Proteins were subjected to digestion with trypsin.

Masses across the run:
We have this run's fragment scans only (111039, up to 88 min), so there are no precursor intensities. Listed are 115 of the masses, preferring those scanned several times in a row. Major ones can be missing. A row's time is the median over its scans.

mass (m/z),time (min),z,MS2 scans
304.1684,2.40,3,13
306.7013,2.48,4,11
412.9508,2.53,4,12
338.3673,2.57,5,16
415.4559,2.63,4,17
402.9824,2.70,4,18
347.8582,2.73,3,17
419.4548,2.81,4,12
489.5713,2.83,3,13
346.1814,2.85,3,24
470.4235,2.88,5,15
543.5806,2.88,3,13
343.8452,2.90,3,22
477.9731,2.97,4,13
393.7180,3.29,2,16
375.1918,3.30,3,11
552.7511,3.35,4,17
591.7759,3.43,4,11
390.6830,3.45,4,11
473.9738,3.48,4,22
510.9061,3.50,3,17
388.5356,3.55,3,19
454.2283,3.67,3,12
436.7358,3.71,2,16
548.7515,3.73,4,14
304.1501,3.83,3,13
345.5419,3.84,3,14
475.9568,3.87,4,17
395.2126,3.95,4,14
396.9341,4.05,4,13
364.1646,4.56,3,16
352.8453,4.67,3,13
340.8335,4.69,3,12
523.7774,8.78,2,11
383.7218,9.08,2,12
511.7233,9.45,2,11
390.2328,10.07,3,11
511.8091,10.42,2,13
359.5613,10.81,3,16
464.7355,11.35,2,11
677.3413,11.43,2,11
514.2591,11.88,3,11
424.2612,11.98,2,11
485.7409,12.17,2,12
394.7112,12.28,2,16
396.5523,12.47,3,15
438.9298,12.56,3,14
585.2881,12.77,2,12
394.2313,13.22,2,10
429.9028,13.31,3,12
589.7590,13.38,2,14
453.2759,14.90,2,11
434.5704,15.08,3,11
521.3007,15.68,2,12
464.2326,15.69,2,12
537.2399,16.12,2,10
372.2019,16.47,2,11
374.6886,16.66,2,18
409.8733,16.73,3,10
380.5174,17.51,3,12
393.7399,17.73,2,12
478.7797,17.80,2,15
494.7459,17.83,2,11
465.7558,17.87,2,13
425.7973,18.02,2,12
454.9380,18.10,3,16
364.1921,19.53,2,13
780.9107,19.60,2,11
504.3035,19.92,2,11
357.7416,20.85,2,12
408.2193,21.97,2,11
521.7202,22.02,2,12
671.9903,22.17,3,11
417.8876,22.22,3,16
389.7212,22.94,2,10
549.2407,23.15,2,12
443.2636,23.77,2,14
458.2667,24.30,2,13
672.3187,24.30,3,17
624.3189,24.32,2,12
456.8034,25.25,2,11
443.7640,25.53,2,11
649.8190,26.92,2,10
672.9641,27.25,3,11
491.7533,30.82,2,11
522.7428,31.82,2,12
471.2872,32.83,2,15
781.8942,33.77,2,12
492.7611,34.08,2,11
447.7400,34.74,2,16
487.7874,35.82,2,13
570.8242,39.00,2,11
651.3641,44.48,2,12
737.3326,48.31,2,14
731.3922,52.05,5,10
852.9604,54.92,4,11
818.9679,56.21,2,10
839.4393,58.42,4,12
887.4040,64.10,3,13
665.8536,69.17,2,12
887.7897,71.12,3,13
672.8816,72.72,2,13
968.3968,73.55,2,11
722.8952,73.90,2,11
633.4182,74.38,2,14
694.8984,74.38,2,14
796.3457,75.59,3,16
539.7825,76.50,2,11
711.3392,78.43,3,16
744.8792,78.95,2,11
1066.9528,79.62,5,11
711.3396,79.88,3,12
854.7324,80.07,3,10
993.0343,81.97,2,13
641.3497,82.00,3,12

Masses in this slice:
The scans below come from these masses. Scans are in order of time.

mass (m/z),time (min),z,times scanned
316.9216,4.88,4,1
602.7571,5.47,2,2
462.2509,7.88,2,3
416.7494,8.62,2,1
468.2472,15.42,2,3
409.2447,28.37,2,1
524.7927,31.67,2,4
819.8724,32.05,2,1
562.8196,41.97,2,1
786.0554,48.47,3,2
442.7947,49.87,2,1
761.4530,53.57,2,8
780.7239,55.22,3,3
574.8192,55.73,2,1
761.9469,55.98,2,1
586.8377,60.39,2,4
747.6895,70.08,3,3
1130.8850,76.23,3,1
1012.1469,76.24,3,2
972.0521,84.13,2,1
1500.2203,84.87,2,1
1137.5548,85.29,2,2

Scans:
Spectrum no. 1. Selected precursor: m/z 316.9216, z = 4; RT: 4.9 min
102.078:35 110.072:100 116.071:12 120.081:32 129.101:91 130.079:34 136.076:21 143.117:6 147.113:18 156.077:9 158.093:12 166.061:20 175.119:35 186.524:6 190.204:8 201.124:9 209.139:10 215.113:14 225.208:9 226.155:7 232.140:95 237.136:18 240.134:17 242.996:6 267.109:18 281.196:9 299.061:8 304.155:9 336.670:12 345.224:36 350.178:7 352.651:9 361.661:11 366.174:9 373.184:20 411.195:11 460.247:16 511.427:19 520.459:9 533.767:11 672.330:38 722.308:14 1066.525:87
Annotation:
- y1, 175.12
- y2, 232.14
- y3, 345.22
- y4, 460.25
- y6, 672.33
- y6(2+), 336.67
- y9, 1066.53
- y9(2+), 533.77
- y1-17, 158.09
- y2-17, 215.11
- VH-28 internal, 209.14
- KP internal, 226.16
- VH internal, 237.14
- HE internal, 267.11
- immonium H, 110.07
Call: VVHEKPDDLGR
Certainty: confident

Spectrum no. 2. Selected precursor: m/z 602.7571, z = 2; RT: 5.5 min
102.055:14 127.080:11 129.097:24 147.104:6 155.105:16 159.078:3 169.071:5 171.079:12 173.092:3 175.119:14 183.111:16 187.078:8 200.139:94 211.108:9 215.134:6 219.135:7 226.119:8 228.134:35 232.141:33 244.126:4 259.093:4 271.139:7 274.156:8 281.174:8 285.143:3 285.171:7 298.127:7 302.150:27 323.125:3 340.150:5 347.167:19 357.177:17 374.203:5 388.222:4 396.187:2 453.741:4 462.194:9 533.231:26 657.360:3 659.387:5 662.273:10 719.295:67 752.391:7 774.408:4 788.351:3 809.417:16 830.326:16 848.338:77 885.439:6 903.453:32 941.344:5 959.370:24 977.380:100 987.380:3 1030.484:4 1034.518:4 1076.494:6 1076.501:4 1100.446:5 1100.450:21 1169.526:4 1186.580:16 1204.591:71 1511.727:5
Annotation:
- y1, 175.12
- y2, 232.14
- y3, 347.17
- y4, 462.19
- y5, 533.23
- y6, 662.27
- y7, 719.30
- y8, 848.34
- y9, 977.38
- b2, 228.13
- b3, 357.18
- y6-17(2+), 323.13
- y8-18, 830.33
- y9-18, 959.37
- b2-17, 211.11
- b3-17, 340.15
- a2, 200.14
- EE internal, 259.09
- immonium E, 102.06
Call: NLEEGEADDGR
Certainty: confident

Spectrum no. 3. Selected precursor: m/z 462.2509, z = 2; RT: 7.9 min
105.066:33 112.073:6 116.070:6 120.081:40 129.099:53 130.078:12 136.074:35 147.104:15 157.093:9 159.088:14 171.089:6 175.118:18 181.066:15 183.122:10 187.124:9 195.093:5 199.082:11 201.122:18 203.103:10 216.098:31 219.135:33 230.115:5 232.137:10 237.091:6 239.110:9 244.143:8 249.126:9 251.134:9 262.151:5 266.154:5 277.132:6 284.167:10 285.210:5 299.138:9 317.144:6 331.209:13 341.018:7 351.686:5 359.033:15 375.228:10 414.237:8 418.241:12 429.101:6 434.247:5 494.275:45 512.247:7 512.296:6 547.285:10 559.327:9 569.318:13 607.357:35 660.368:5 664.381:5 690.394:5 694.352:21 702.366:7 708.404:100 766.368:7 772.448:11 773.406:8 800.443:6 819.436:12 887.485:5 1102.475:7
Annotation:
- y1, 175.12
- y2, 232.14
- y3, 331.21
- y4, 494.28
- y5, 607.36
- y6, 708.40
- b2, 216.10
- b3, 317.14
- y6-18, 690.39
- y7-17, 819.44
- b3-18, 299.14
- immonium Y, 136.07
Call: SQTLYVGR
Certainty: confident

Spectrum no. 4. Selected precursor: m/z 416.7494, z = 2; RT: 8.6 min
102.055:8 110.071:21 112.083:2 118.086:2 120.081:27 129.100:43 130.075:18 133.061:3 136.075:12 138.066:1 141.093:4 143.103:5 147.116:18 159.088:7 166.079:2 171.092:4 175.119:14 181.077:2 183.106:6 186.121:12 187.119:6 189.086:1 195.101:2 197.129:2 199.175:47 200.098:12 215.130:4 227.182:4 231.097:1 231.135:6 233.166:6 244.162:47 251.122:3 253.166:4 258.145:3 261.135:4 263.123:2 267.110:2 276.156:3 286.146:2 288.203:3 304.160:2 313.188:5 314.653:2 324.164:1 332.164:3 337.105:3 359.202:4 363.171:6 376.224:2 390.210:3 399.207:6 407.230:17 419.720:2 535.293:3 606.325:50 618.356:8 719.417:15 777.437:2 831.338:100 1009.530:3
Annotation:
- y2, 244.16
- y3, 407.23
- y4, 535.29
- y5, 606.33
- y6, 719.42
- y3-17, 390.21
- LAQ internal, 313.19
- immonium Y, 136.08
Call: LLAQYPK
Certainty: tentative
Close rivals: LIAQYPK, tentative

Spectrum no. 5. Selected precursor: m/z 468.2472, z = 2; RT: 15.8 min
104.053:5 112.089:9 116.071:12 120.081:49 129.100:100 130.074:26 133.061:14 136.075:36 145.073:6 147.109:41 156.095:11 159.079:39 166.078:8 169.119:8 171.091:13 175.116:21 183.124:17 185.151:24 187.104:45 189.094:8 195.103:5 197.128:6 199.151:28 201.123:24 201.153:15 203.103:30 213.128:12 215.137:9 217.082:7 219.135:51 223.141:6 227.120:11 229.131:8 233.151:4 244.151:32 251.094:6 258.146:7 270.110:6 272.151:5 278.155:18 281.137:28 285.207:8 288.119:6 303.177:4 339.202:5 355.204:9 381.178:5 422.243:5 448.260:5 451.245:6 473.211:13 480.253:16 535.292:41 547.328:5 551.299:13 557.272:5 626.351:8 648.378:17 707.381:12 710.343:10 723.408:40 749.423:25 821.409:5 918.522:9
Annotation:
- y2, 278.16
- y4, 448.26
- y5, 535.29
- y6, 648.38
- y7, 749.42
- b3, 288.12
- b3-18, 270.11
- a2, 159.08
- immonium M, 104.05
Call: GETLSAVMK
Certainty: fairly confident

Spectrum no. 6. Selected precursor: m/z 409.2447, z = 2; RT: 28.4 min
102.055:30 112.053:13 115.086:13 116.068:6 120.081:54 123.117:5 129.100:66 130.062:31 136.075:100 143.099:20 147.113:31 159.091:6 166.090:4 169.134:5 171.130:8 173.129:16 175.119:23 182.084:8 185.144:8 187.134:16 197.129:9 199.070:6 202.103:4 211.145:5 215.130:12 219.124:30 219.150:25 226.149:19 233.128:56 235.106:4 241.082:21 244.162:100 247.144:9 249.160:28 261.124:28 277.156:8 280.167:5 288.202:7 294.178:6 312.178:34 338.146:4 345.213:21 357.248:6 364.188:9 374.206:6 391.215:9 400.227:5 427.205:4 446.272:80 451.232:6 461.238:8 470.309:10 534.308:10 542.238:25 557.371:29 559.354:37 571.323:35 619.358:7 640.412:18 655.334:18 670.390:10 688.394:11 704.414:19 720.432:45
Annotation:
- y1, 147.11
- y2, 244.16
- y3, 357.25
- y5, 557.37
- y6, 720.43
- b2, 261.12
- b3, 374.21
- b4, 461.24
- y1-18, 129.10
- a2, 233.13
- YIS internal, 364.19
- immonium Y, 136.08
Call: PYISLPK
Certainty: leaning

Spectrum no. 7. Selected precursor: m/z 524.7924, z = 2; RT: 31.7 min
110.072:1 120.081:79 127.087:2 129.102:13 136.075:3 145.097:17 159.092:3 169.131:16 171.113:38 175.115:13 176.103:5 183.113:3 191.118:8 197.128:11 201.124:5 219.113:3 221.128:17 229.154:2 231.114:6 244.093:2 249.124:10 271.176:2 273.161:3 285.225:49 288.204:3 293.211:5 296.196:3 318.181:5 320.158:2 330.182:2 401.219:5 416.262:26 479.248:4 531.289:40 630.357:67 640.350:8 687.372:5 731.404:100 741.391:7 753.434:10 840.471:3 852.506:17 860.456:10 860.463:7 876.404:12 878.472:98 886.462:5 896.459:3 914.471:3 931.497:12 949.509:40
Annotation:
- y2, 288.20
- y3, 416.26
- y4, 531.29
- y5, 630.36
- y6, 731.40
- y7, 878.47
- y8, 949.51
- b2, 171.11
- b3, 318.18
- y2-17, 271.18
- y7-18, 860.46
- y8-18, 931.50
- b4-18, 401.22
- TV-18 internal, 183.11
- AF-28 internal, 191.12
- TV internal, 201.12
- AF internal, 219.11
- FT-28 internal, 221.13
- FT-18 internal, 231.11
- DQ internal, 244.09
- FT internal, 249.12
- AFT internal, 320.16
- immonium F, 120.08
Call: VAFTVDQIR
Certainty: confident

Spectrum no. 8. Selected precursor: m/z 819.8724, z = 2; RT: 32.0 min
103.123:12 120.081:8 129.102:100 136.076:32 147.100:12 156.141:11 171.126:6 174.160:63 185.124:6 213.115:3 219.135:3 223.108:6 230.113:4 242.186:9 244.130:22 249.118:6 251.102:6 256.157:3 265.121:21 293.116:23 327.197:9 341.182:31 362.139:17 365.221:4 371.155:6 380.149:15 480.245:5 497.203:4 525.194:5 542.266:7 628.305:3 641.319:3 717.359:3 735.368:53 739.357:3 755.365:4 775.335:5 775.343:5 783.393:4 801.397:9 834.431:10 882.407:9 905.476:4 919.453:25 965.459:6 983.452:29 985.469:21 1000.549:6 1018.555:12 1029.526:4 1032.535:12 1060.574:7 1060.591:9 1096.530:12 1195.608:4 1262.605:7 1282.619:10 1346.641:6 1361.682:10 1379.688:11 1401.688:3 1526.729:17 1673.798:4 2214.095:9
Annotation:
- y3, 365.22
- y4, 480.25
- y7, 735.37
- y8, 882.41
- y9, 983.45
- y10, 1096.53
- y12, 1346.64
- b2, 293.12
- b3, 380.15
- y1-18, 129.10
- y7-18, 717.36
- y9-64, 919.45
- y10-64, 1032.54
- y11-64, 1195.61
- b3-18, 362.14
- b4-18, 525.19
- a2, 265.12
- PSAD internal, 371.16
- immonium F, 120.08
- immonium Y, 136.08
Call: YESYITM[Oxidation]PSADFAK
Certainty: confident

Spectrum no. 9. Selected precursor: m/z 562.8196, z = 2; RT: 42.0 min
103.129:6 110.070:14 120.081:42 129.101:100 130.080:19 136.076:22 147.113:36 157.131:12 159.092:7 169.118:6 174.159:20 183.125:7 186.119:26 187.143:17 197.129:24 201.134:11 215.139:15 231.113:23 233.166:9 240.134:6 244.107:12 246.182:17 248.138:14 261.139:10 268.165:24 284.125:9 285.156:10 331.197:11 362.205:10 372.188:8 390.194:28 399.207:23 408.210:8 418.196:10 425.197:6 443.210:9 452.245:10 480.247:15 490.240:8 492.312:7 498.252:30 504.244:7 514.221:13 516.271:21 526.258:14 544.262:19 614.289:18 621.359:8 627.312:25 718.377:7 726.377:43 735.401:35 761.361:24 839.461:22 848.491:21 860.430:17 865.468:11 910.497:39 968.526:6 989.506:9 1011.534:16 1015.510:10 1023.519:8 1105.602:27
Annotation:
- y1, 147.11
- y4, 514.22
- y5, 627.31
- y6, 726.38
- y7, 839.46
- y8, 910.50
- b2, 215.14
- y1-18, 129.10
- b2-18, 197.13
- b3-18, 268.17
- a2, 187.14
- immonium H, 110.07
Call: LTAIVIDHDK
Certainty: confident

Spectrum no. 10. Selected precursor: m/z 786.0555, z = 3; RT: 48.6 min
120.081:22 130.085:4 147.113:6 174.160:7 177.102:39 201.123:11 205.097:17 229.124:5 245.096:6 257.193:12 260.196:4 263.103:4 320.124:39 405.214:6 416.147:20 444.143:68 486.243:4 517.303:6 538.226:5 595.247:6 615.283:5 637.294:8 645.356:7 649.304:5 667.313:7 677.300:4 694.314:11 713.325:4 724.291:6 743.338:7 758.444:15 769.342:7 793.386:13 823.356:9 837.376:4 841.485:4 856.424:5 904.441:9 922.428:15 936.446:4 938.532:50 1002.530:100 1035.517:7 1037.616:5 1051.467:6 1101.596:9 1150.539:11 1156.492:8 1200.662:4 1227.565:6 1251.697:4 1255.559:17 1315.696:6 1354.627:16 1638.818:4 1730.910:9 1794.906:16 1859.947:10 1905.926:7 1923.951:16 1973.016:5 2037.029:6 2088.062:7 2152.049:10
Annotation:
- y1, 147.11
- y2, 260.20
- y4, 517.30
- y5, 645.36
- y6, 758.44
- y8, 1002.53
- y9, 1101.60
- y10, 1200.66
- y11, 1315.70
- y14, 1638.82
- y16, 1794.91
- y17, 1923.95
- y18, 2037.03
- y19, 2152.05
- b2, 205.10
- b3, 320.12
- b11, 1156.49
- b12, 1255.56
- b13, 1354.63
- y1-17, 130.09
- y8-64, 938.53
- y11-64, 1251.70
- y16-64, 1730.91
- y17-64, 1859.95
- y17-18, 1905.93
- y19-64, 2088.06
- a2, 177.10
- a12, 1227.57
- PM[Oxidation] internal, 245.10
- FD internal, 263.10
- PM[Oxidation]LQE internal, 615.28
- PM[Oxidation]LQEQ internal, 743.34
- immonium F, 120.08
Call: GFDIEGVEGHDVVPM[Oxidation]LQEQIK
Certainty: confident

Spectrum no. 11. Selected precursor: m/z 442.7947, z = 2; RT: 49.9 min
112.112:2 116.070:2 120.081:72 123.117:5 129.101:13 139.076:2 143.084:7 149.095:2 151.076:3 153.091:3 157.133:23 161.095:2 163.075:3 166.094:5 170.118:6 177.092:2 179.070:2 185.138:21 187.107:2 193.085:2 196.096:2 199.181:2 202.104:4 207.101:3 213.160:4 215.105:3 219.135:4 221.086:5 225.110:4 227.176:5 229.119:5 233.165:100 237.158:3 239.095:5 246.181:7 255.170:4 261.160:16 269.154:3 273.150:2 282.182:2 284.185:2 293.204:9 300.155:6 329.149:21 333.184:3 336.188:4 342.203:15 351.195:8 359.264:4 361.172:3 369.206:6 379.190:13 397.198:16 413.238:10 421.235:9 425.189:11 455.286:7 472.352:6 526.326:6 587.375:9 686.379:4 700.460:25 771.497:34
Annotation:
- y2, 246.18
- y3, 359.26
- y4, 472.35
- y5, 587.38
- y6, 700.46
- y7, 771.50
- b4, 413.24
- b5, 526.33
- y1-18, 129.10
- a2, 157.13
- ALD internal, 300.16
- LDL internal, 342.20
- LDLL internal, 455.29
Call: IALDLLVK
Certainty: confident

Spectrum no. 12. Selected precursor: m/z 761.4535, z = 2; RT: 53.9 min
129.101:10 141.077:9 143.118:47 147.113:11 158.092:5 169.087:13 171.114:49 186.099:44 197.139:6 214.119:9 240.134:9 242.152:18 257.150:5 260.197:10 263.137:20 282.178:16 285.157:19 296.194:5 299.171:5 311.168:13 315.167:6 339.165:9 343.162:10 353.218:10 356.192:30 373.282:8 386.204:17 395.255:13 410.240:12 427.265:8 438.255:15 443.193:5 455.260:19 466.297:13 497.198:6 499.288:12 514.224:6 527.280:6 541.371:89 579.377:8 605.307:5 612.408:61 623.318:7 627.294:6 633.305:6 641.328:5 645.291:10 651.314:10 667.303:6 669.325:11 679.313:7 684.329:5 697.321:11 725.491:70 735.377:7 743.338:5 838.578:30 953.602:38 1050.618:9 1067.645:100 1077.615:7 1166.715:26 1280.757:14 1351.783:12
Annotation:
- y1, 147.11
- y2, 260.20
- y3, 373.28
- y5, 541.37
- y6, 612.41
- y7, 725.49
- y8, 838.58
- y9, 953.60
- y10, 1067.65
- y11, 1166.72
- y12, 1280.76
- y13, 1351.78
- b2, 171.11
- b3, 242.15
- b4, 356.19
- b5, 455.26
- b7, 684.33
- y1-18, 129.10
- y10-17, 1050.62
- b4-17, 339.17
- b7-17, 667.30
- a2, 143.12
- a5, 427.27
- NV internal, 214.12
- APA internal, 240.13
- VAN internal, 285.16
- NDI internal, 343.16
- IAPA internal, 353.22
Call: AVANVNDIIAPALIK
Certainty: confident

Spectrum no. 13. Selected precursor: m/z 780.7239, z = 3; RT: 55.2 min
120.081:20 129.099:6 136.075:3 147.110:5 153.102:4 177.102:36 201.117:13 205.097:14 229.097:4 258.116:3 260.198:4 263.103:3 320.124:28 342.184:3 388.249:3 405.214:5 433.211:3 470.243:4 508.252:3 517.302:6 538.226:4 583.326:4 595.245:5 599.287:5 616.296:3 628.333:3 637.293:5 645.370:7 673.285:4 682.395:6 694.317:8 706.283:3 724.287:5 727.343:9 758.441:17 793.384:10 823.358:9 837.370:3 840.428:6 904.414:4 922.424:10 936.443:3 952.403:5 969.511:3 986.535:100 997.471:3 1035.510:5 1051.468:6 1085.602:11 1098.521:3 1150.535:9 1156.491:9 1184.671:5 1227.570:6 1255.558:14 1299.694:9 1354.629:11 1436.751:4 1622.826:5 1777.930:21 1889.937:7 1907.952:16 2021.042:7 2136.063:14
Compared with scan 10, this peptide measures about 15.99 Da lighter. The peaks in common include that scan's b2, b3, b11, b12, b13, y2, y4 and y6. Moved by the same mass: that scan's y8 to 986.54, y9 to 1085.60, y10 to 1184.67, y11 to 1299.69, y14 to 1622.83.
Annotation:
- y2, 260.20
- y4, 517.30
- y6, 758.44
- y8, 986.54
- y9, 1085.60
- y10, 1184.67
- y11, 1299.69
- y12, 1436.75
- y14, 1622.83
- y17, 1907.95
- y18, 2021.04
- y19, 2136.06
- b2, 205.10
- b3, 320.12
- b4, 433.21
- b9, 904.41
- b11, 1156.49
- b12, 1255.56
- b13, 1354.63
- y5-17, 628.33
- y8-17, 969.51
- y17-18, 1889.94
- a2, 177.10
- a4, 405.21
- a12, 1227.57
- FD internal, 263.10
- PML internal, 342.18
- PMLQ internal, 470.24
- PMLQE internal, 599.29
- PMLQEQ internal, 727.34
- immonium F, 120.08
Call: GFDIEGVEGHDVVPMLQEQIK
Certainty: confident

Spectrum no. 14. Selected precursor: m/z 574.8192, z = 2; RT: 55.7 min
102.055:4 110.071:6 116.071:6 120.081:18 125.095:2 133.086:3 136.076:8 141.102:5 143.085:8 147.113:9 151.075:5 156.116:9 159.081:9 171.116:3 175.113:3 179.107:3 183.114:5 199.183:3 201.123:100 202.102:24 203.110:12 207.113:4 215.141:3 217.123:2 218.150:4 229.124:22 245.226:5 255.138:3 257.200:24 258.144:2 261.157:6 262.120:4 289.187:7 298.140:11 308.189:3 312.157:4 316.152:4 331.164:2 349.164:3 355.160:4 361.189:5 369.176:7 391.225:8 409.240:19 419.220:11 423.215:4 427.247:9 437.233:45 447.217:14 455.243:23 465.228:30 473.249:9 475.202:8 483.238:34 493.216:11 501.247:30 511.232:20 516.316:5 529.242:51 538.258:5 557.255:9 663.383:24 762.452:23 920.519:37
Annotation:
- y1, 147.11
- y2, 218.15
- y3, 289.19
- y5, 516.32
- y6, 663.38
- y7, 762.45
- y9, 920.52
- b3, 316.15
- b3-18, 298.14
- b4-18, 369.18
- a2, 201.12
- SAV internal, 258.14
- VFN internal, 361.19
- immonium F, 120.08
Call: DISAVFNLAAK
Certainty: confident

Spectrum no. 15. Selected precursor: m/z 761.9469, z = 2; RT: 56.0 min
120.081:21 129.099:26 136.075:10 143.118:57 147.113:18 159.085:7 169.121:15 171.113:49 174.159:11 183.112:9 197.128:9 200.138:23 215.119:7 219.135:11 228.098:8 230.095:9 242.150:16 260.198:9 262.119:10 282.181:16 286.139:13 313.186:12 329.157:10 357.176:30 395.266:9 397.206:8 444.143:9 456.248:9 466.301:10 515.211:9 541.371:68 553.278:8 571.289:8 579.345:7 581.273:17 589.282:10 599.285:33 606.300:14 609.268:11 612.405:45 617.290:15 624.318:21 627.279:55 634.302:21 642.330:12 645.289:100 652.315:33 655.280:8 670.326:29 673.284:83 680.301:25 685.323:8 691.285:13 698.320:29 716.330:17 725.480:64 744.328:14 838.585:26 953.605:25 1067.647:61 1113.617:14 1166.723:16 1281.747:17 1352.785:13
Against scan 12, the neutral mass is about 0.99 Da heavier. Shared peaks include scan 12's y1, y2, y5, y6, y8, y9, y10 and y11. Moved by the same mass: that scan's b4 to 357.18, b5 to 456.25, b7 to 685.32, y12 to 1281.75, y13 to 1352.79.
Annotation:
- y1, 147.11
- y2, 260.20
- y5, 541.37
- y6, 612.41
- y8, 838.59
- y9, 953.61
- y10, 1067.65
- y11, 1166.72
- y12, 1281.75
- y13, 1352.79
- b2, 171.11
- b3, 242.15
- b4, 357.18
- b5, 456.25
- b7, 685.32
- a2, 143.12
- IAP internal, 282.18
- VAN[Deamidated] internal, 286.14
- IIAP internal, 395.27
Call: AVAN[Deamidated]VNDIIAPALIK
Certainty: confident

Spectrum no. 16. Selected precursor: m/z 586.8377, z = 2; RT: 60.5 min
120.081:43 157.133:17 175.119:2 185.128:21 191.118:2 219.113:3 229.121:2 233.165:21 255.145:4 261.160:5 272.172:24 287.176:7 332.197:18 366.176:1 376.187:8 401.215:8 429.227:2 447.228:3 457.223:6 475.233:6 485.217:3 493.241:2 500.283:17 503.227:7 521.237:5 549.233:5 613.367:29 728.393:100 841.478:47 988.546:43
Annotation:
- y1, 175.12
- y2, 272.17
- y3, 401.22
- y4, 500.28
- y5, 613.37
- y6, 728.39
- y7, 841.48
- y8, 988.55
- b2, 185.13
- b3, 332.20
- y2-17, 255.15
- a2, 157.13
- AF-28 internal, 191.12
- AF internal, 219.11
- FI-28 internal, 233.17
- FI internal, 261.16
- FID internal, 376.19
- immonium F, 120.08
Call: LAFIDLVEPR
Certainty: confident

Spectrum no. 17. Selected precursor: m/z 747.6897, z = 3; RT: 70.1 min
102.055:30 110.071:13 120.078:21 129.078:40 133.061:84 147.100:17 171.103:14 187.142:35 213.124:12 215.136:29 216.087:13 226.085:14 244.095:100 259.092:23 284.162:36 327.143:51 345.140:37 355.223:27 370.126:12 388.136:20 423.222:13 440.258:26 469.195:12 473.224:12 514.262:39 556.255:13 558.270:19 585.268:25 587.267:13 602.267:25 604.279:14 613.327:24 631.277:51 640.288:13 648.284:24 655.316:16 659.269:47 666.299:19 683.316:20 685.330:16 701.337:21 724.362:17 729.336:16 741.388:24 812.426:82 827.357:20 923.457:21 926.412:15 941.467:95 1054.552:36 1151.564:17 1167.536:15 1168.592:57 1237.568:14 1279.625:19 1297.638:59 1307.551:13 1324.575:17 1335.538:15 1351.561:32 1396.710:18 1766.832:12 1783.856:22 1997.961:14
Annotation:
- y4, 514.26
- y5, 613.33
- y6, 741.39
- y7, 812.43
- y8, 941.47
- y9, 1054.55
- y10, 1168.59
- y11, 1297.64
- y12, 1396.71
- y15, 1783.86
- y17, 1997.96
- b2, 244.10
- b3, 345.14
- b5, 587.27
- y6-17, 724.36
- y8-18, 923.46
- y10-17, 1151.56
- y11-18, 1279.63
- b2-18, 226.09
- b8-18, 926.41
- EE internal, 259.09
- EEE-18 internal, 370.13
- EEE internal, 388.14
- TLEE internal, 473.22
- immonium E, 102.06
- immonium H, 110.07
Call: N[Deamidated]QTLEEEVENLEAQVTEHK
Certainty: leaning
Close rivals: NQ[Deamidated]TLEEEVENLEAQVTEHK, doubtful

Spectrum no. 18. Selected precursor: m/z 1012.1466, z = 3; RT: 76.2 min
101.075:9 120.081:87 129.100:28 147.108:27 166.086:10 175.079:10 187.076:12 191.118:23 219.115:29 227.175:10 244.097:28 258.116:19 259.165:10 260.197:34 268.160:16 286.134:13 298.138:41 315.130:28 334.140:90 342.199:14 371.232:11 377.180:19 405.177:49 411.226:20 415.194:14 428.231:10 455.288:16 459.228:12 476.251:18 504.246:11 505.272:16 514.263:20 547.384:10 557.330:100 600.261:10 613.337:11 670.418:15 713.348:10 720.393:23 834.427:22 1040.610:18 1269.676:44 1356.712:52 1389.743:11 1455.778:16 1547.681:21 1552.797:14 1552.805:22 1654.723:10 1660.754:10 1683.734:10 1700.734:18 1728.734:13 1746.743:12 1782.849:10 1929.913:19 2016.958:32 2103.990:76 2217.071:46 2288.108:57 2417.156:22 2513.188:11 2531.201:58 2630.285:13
Annotation:
- y2, 260.20
- y5, 557.33
- y6, 670.42
- y9, 1040.61
- y12, 1389.74
- y13, 1552.80
- y14(2+), 834.43
- y15, 1782.85
- y16, 1929.91
- y17, 2016.96
- y18, 2103.99
- y19, 2217.07
- y20, 2288.11
- y21, 2417.16
- y22, 2531.20
- y23, 2630.29
- b2, 219.12
- b3, 334.14
- b4, 405.18
- b5, 504.25
- y3-18, 371.23
- y22-18, 2513.19
- a2, 191.12
- a4, 377.18
- a5, 476.25
- PAE internal, 298.14
- NEA internal, 315.13
- LPAE internal, 411.23
- immonium F, 120.08
Call: FADAVNEALSSFDDYSFDRDVLPAELK
Certainty: confident

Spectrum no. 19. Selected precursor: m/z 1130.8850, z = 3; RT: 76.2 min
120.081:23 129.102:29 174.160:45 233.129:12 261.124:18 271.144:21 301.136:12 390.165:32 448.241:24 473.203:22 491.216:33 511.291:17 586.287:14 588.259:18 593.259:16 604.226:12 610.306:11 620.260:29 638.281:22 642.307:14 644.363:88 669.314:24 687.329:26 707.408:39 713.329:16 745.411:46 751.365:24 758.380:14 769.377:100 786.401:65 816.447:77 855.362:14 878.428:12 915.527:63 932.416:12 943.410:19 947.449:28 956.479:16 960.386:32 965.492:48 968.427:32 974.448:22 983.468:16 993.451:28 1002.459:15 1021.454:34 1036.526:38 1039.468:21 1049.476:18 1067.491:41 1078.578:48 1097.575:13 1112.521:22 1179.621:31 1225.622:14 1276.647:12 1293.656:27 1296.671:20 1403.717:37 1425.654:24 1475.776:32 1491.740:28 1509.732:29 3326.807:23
Annotation:
- y4, 448.24
- y6, 644.36
- y7, 745.41
- y8, 816.45
- y9, 915.53
- y10, 1078.58
- y11, 1179.62
- y12, 1293.66
- y14, 1509.73
- b8, 855.36
- b9, 968.43
- b10, 1067.49
- y1-18, 129.10
- y12-17, 1276.65
- y14-18, 1491.74
- b10-18, 1049.48
Call: YGDDGIYALVDEGGAISAISENTYVATPVTAEK as its M+1 isotope
Certainty: fairly confident

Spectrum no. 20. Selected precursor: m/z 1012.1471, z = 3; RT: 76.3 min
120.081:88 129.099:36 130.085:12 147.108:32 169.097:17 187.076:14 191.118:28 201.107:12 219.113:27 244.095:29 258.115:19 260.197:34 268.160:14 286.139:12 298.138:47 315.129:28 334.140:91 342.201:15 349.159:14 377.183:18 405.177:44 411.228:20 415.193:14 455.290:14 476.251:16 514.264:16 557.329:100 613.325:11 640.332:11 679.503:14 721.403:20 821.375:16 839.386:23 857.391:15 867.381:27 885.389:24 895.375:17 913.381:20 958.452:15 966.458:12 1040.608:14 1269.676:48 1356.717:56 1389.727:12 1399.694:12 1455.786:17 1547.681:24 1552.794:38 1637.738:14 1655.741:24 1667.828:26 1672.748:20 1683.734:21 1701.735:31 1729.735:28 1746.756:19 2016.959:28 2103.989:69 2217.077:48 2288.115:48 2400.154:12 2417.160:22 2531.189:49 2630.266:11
The same precursor as scan 18 and at about the same time. Recurring here: scan 18's y13, y17, y18, y19, y20, y21, y22 and y23.
Annotation:
- y2, 260.20
- y5, 557.33
- y9, 1040.61
- y12, 1389.73
- y13, 1552.79
- y14, 1667.83
- y17, 2016.96
- y18, 2103.99
- y19, 2217.08
- y20, 2288.12
- y21, 2417.16
- y22, 2531.19
- y23, 2630.27
- b2, 219.11
- b3, 334.14
- b4, 405.18
- y1-17, 130.09
- a2, 191.12
- a4, 377.18
- PA internal, 169.10
- NE internal, 244.10
- DAV internal, 286.14
- PAE internal, 298.14
- NEA internal, 315.13
- immonium F, 120.08
Call: FADAVNEALSSFDDYSFDRDVLPAELK
Certainty: confident

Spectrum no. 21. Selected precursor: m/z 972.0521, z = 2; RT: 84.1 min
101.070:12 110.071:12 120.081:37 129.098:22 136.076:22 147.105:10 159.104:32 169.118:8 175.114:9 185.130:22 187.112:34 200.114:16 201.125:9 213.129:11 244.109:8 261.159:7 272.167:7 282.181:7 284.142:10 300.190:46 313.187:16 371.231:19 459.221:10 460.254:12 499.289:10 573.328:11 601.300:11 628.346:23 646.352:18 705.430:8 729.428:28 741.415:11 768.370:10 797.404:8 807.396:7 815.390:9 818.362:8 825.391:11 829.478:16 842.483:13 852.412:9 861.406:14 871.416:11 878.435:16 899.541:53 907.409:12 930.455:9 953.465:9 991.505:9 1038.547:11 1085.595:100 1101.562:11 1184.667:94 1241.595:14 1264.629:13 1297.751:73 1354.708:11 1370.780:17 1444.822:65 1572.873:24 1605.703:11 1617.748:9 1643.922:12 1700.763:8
Annotation:
- y6, 573.33
- y7, 729.43
- y9, 899.54
- y11, 1085.60
- y12, 1184.67
- y13, 1297.75
- y14, 1444.82
- y15, 1572.87
- y16, 1643.92
- b3, 300.19
- b4, 371.23
- b5, 499.29
- b6, 646.35
- b13, 1370.78
- b3-18, 282.18
- b6-18, 628.35
- LA internal, 185.13
- SI internal, 201.13
- FL internal, 261.16
- LAQ internal, 313.19
- LAQF internal, 460.25
- immonium Q, 101.07
- immonium F, 120.08
Call: SVLAQFLVDAGIRPVSIAS
Certainty: confident

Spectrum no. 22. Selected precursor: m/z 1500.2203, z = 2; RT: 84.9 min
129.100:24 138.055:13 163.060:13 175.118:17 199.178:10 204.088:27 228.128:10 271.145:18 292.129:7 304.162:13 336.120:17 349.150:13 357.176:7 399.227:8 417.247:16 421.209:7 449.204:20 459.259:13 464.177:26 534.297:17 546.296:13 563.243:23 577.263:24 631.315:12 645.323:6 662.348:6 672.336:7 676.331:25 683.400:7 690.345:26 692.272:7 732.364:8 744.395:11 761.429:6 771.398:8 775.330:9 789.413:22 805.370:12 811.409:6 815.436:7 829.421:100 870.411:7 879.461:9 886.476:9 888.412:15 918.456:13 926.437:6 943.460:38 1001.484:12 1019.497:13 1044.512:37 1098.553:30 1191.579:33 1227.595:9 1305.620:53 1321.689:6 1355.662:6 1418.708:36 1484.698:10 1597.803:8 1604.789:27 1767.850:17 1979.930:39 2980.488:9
Annotation:
- y1, 175.12
- y2, 304.16
- y3, 417.25
- y4, 546.30
- y5, 732.36
- y6, 829.42
- y7, 943.46
- y8, 1044.51
- y9, 1191.58
- y10, 1305.62
- y11, 1418.71
- y12, 1604.79
- y13, 1767.85
- y15, 1979.93
- b4, 399.23
- b6, 690.35
- b7, 789.41
- b8, 918.46
- b9, 1019.50
- y6-18, 811.41
- y7-17, 926.44
- b6-18, 672.34
- b7-18, 771.40
- b9-18, 1001.48
- b10-18, 1098.55
- a2, 199.18
- a6, 662.35
- YQ internal, 292.13
- DGY internal, 336.12
- GYQ internal, 349.15
- QVE internal, 357.18
- IDGY internal, 449.20
- DGYQ internal, 464.18
Call: IIDGYQVETPDYWLNFTNPWEIER as its M+1 isotope
Certainty: confident

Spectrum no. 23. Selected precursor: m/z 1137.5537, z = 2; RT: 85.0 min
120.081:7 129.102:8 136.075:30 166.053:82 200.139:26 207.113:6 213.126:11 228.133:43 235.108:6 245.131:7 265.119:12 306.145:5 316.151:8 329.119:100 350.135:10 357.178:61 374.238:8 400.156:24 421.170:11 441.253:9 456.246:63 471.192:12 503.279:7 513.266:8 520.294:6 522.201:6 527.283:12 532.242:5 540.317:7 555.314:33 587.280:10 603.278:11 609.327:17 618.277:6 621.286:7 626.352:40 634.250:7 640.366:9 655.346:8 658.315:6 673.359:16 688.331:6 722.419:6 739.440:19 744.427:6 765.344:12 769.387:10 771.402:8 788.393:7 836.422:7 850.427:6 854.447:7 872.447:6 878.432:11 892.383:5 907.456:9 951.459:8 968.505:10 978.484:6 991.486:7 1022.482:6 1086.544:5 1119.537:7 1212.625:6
Annotation:
- y1, 166.05
- y2, 329.12
- y3, 400.16
- y4, 471.19
- y5, 634.25
- b2, 228.13
- b3, 357.18
- b4, 456.25
- b5, 555.31
- b6, 626.35
- b7, 739.44
- b9, 968.51
- b11, 1212.63
- y2-64, 265.12
- b6-17, 609.33
- a2, 200.14
- YA-28 internal, 207.11
- YA internal, 235.11
- PF internal, 245.13
- YAA internal, 306.15
- TVD internal, 316.15
- DYA internal, 350.14
- DYAA internal, 421.17
- PFITVD internal, 673.36
- immonium F, 120.08
- immonium Y, 136.08
Call: NIEVVAINDPFITVDYAAYM[Oxidation]
Certainty: confident

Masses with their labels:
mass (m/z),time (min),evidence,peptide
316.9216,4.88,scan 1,VVHEKPDDLGR
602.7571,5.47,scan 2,NLEEGEADDGR
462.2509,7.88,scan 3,SQTLYVGR
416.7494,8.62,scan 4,LLAQYPK (I or L uncertain)
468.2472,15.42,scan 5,GETLSAVMK
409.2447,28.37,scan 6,PYISLPK (uncertain)
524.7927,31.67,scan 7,VAFTVDQIR
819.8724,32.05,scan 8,YESYITM[Oxidation]PSADFAK
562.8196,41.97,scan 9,LTAIVIDHDK
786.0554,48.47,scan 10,GFDIEGVEGHDVVPM[Oxidation]LQEQIK
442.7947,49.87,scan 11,IALDLLVK
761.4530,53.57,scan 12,AVANVNDIIAPALIK
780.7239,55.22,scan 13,GFDIEGVEGHDVVPMLQEQIK
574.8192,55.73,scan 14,DISAVFNLAAK
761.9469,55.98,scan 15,AVAN[Deamidated]VNDIIAPALIK
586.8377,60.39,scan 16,LAFIDLVEPR
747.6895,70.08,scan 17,N[Deamidated]QTLEEEVENLEAQVTEHK (site uncertain)
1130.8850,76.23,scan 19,YGDDGIYALVDEGGAISAISENTYVATPVTAEK as its M+1 isotope
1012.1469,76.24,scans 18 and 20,FADAVNEALSSFDDYSFDRDVLPAELK
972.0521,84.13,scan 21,SVLAQFLVDAGIRPVSIAS
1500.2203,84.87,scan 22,IIDGYQVETPDYWLNFTNPWEIER as its M+1 isotope
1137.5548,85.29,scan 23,NIEVVAINDPFITVDYAAYM[Oxidation]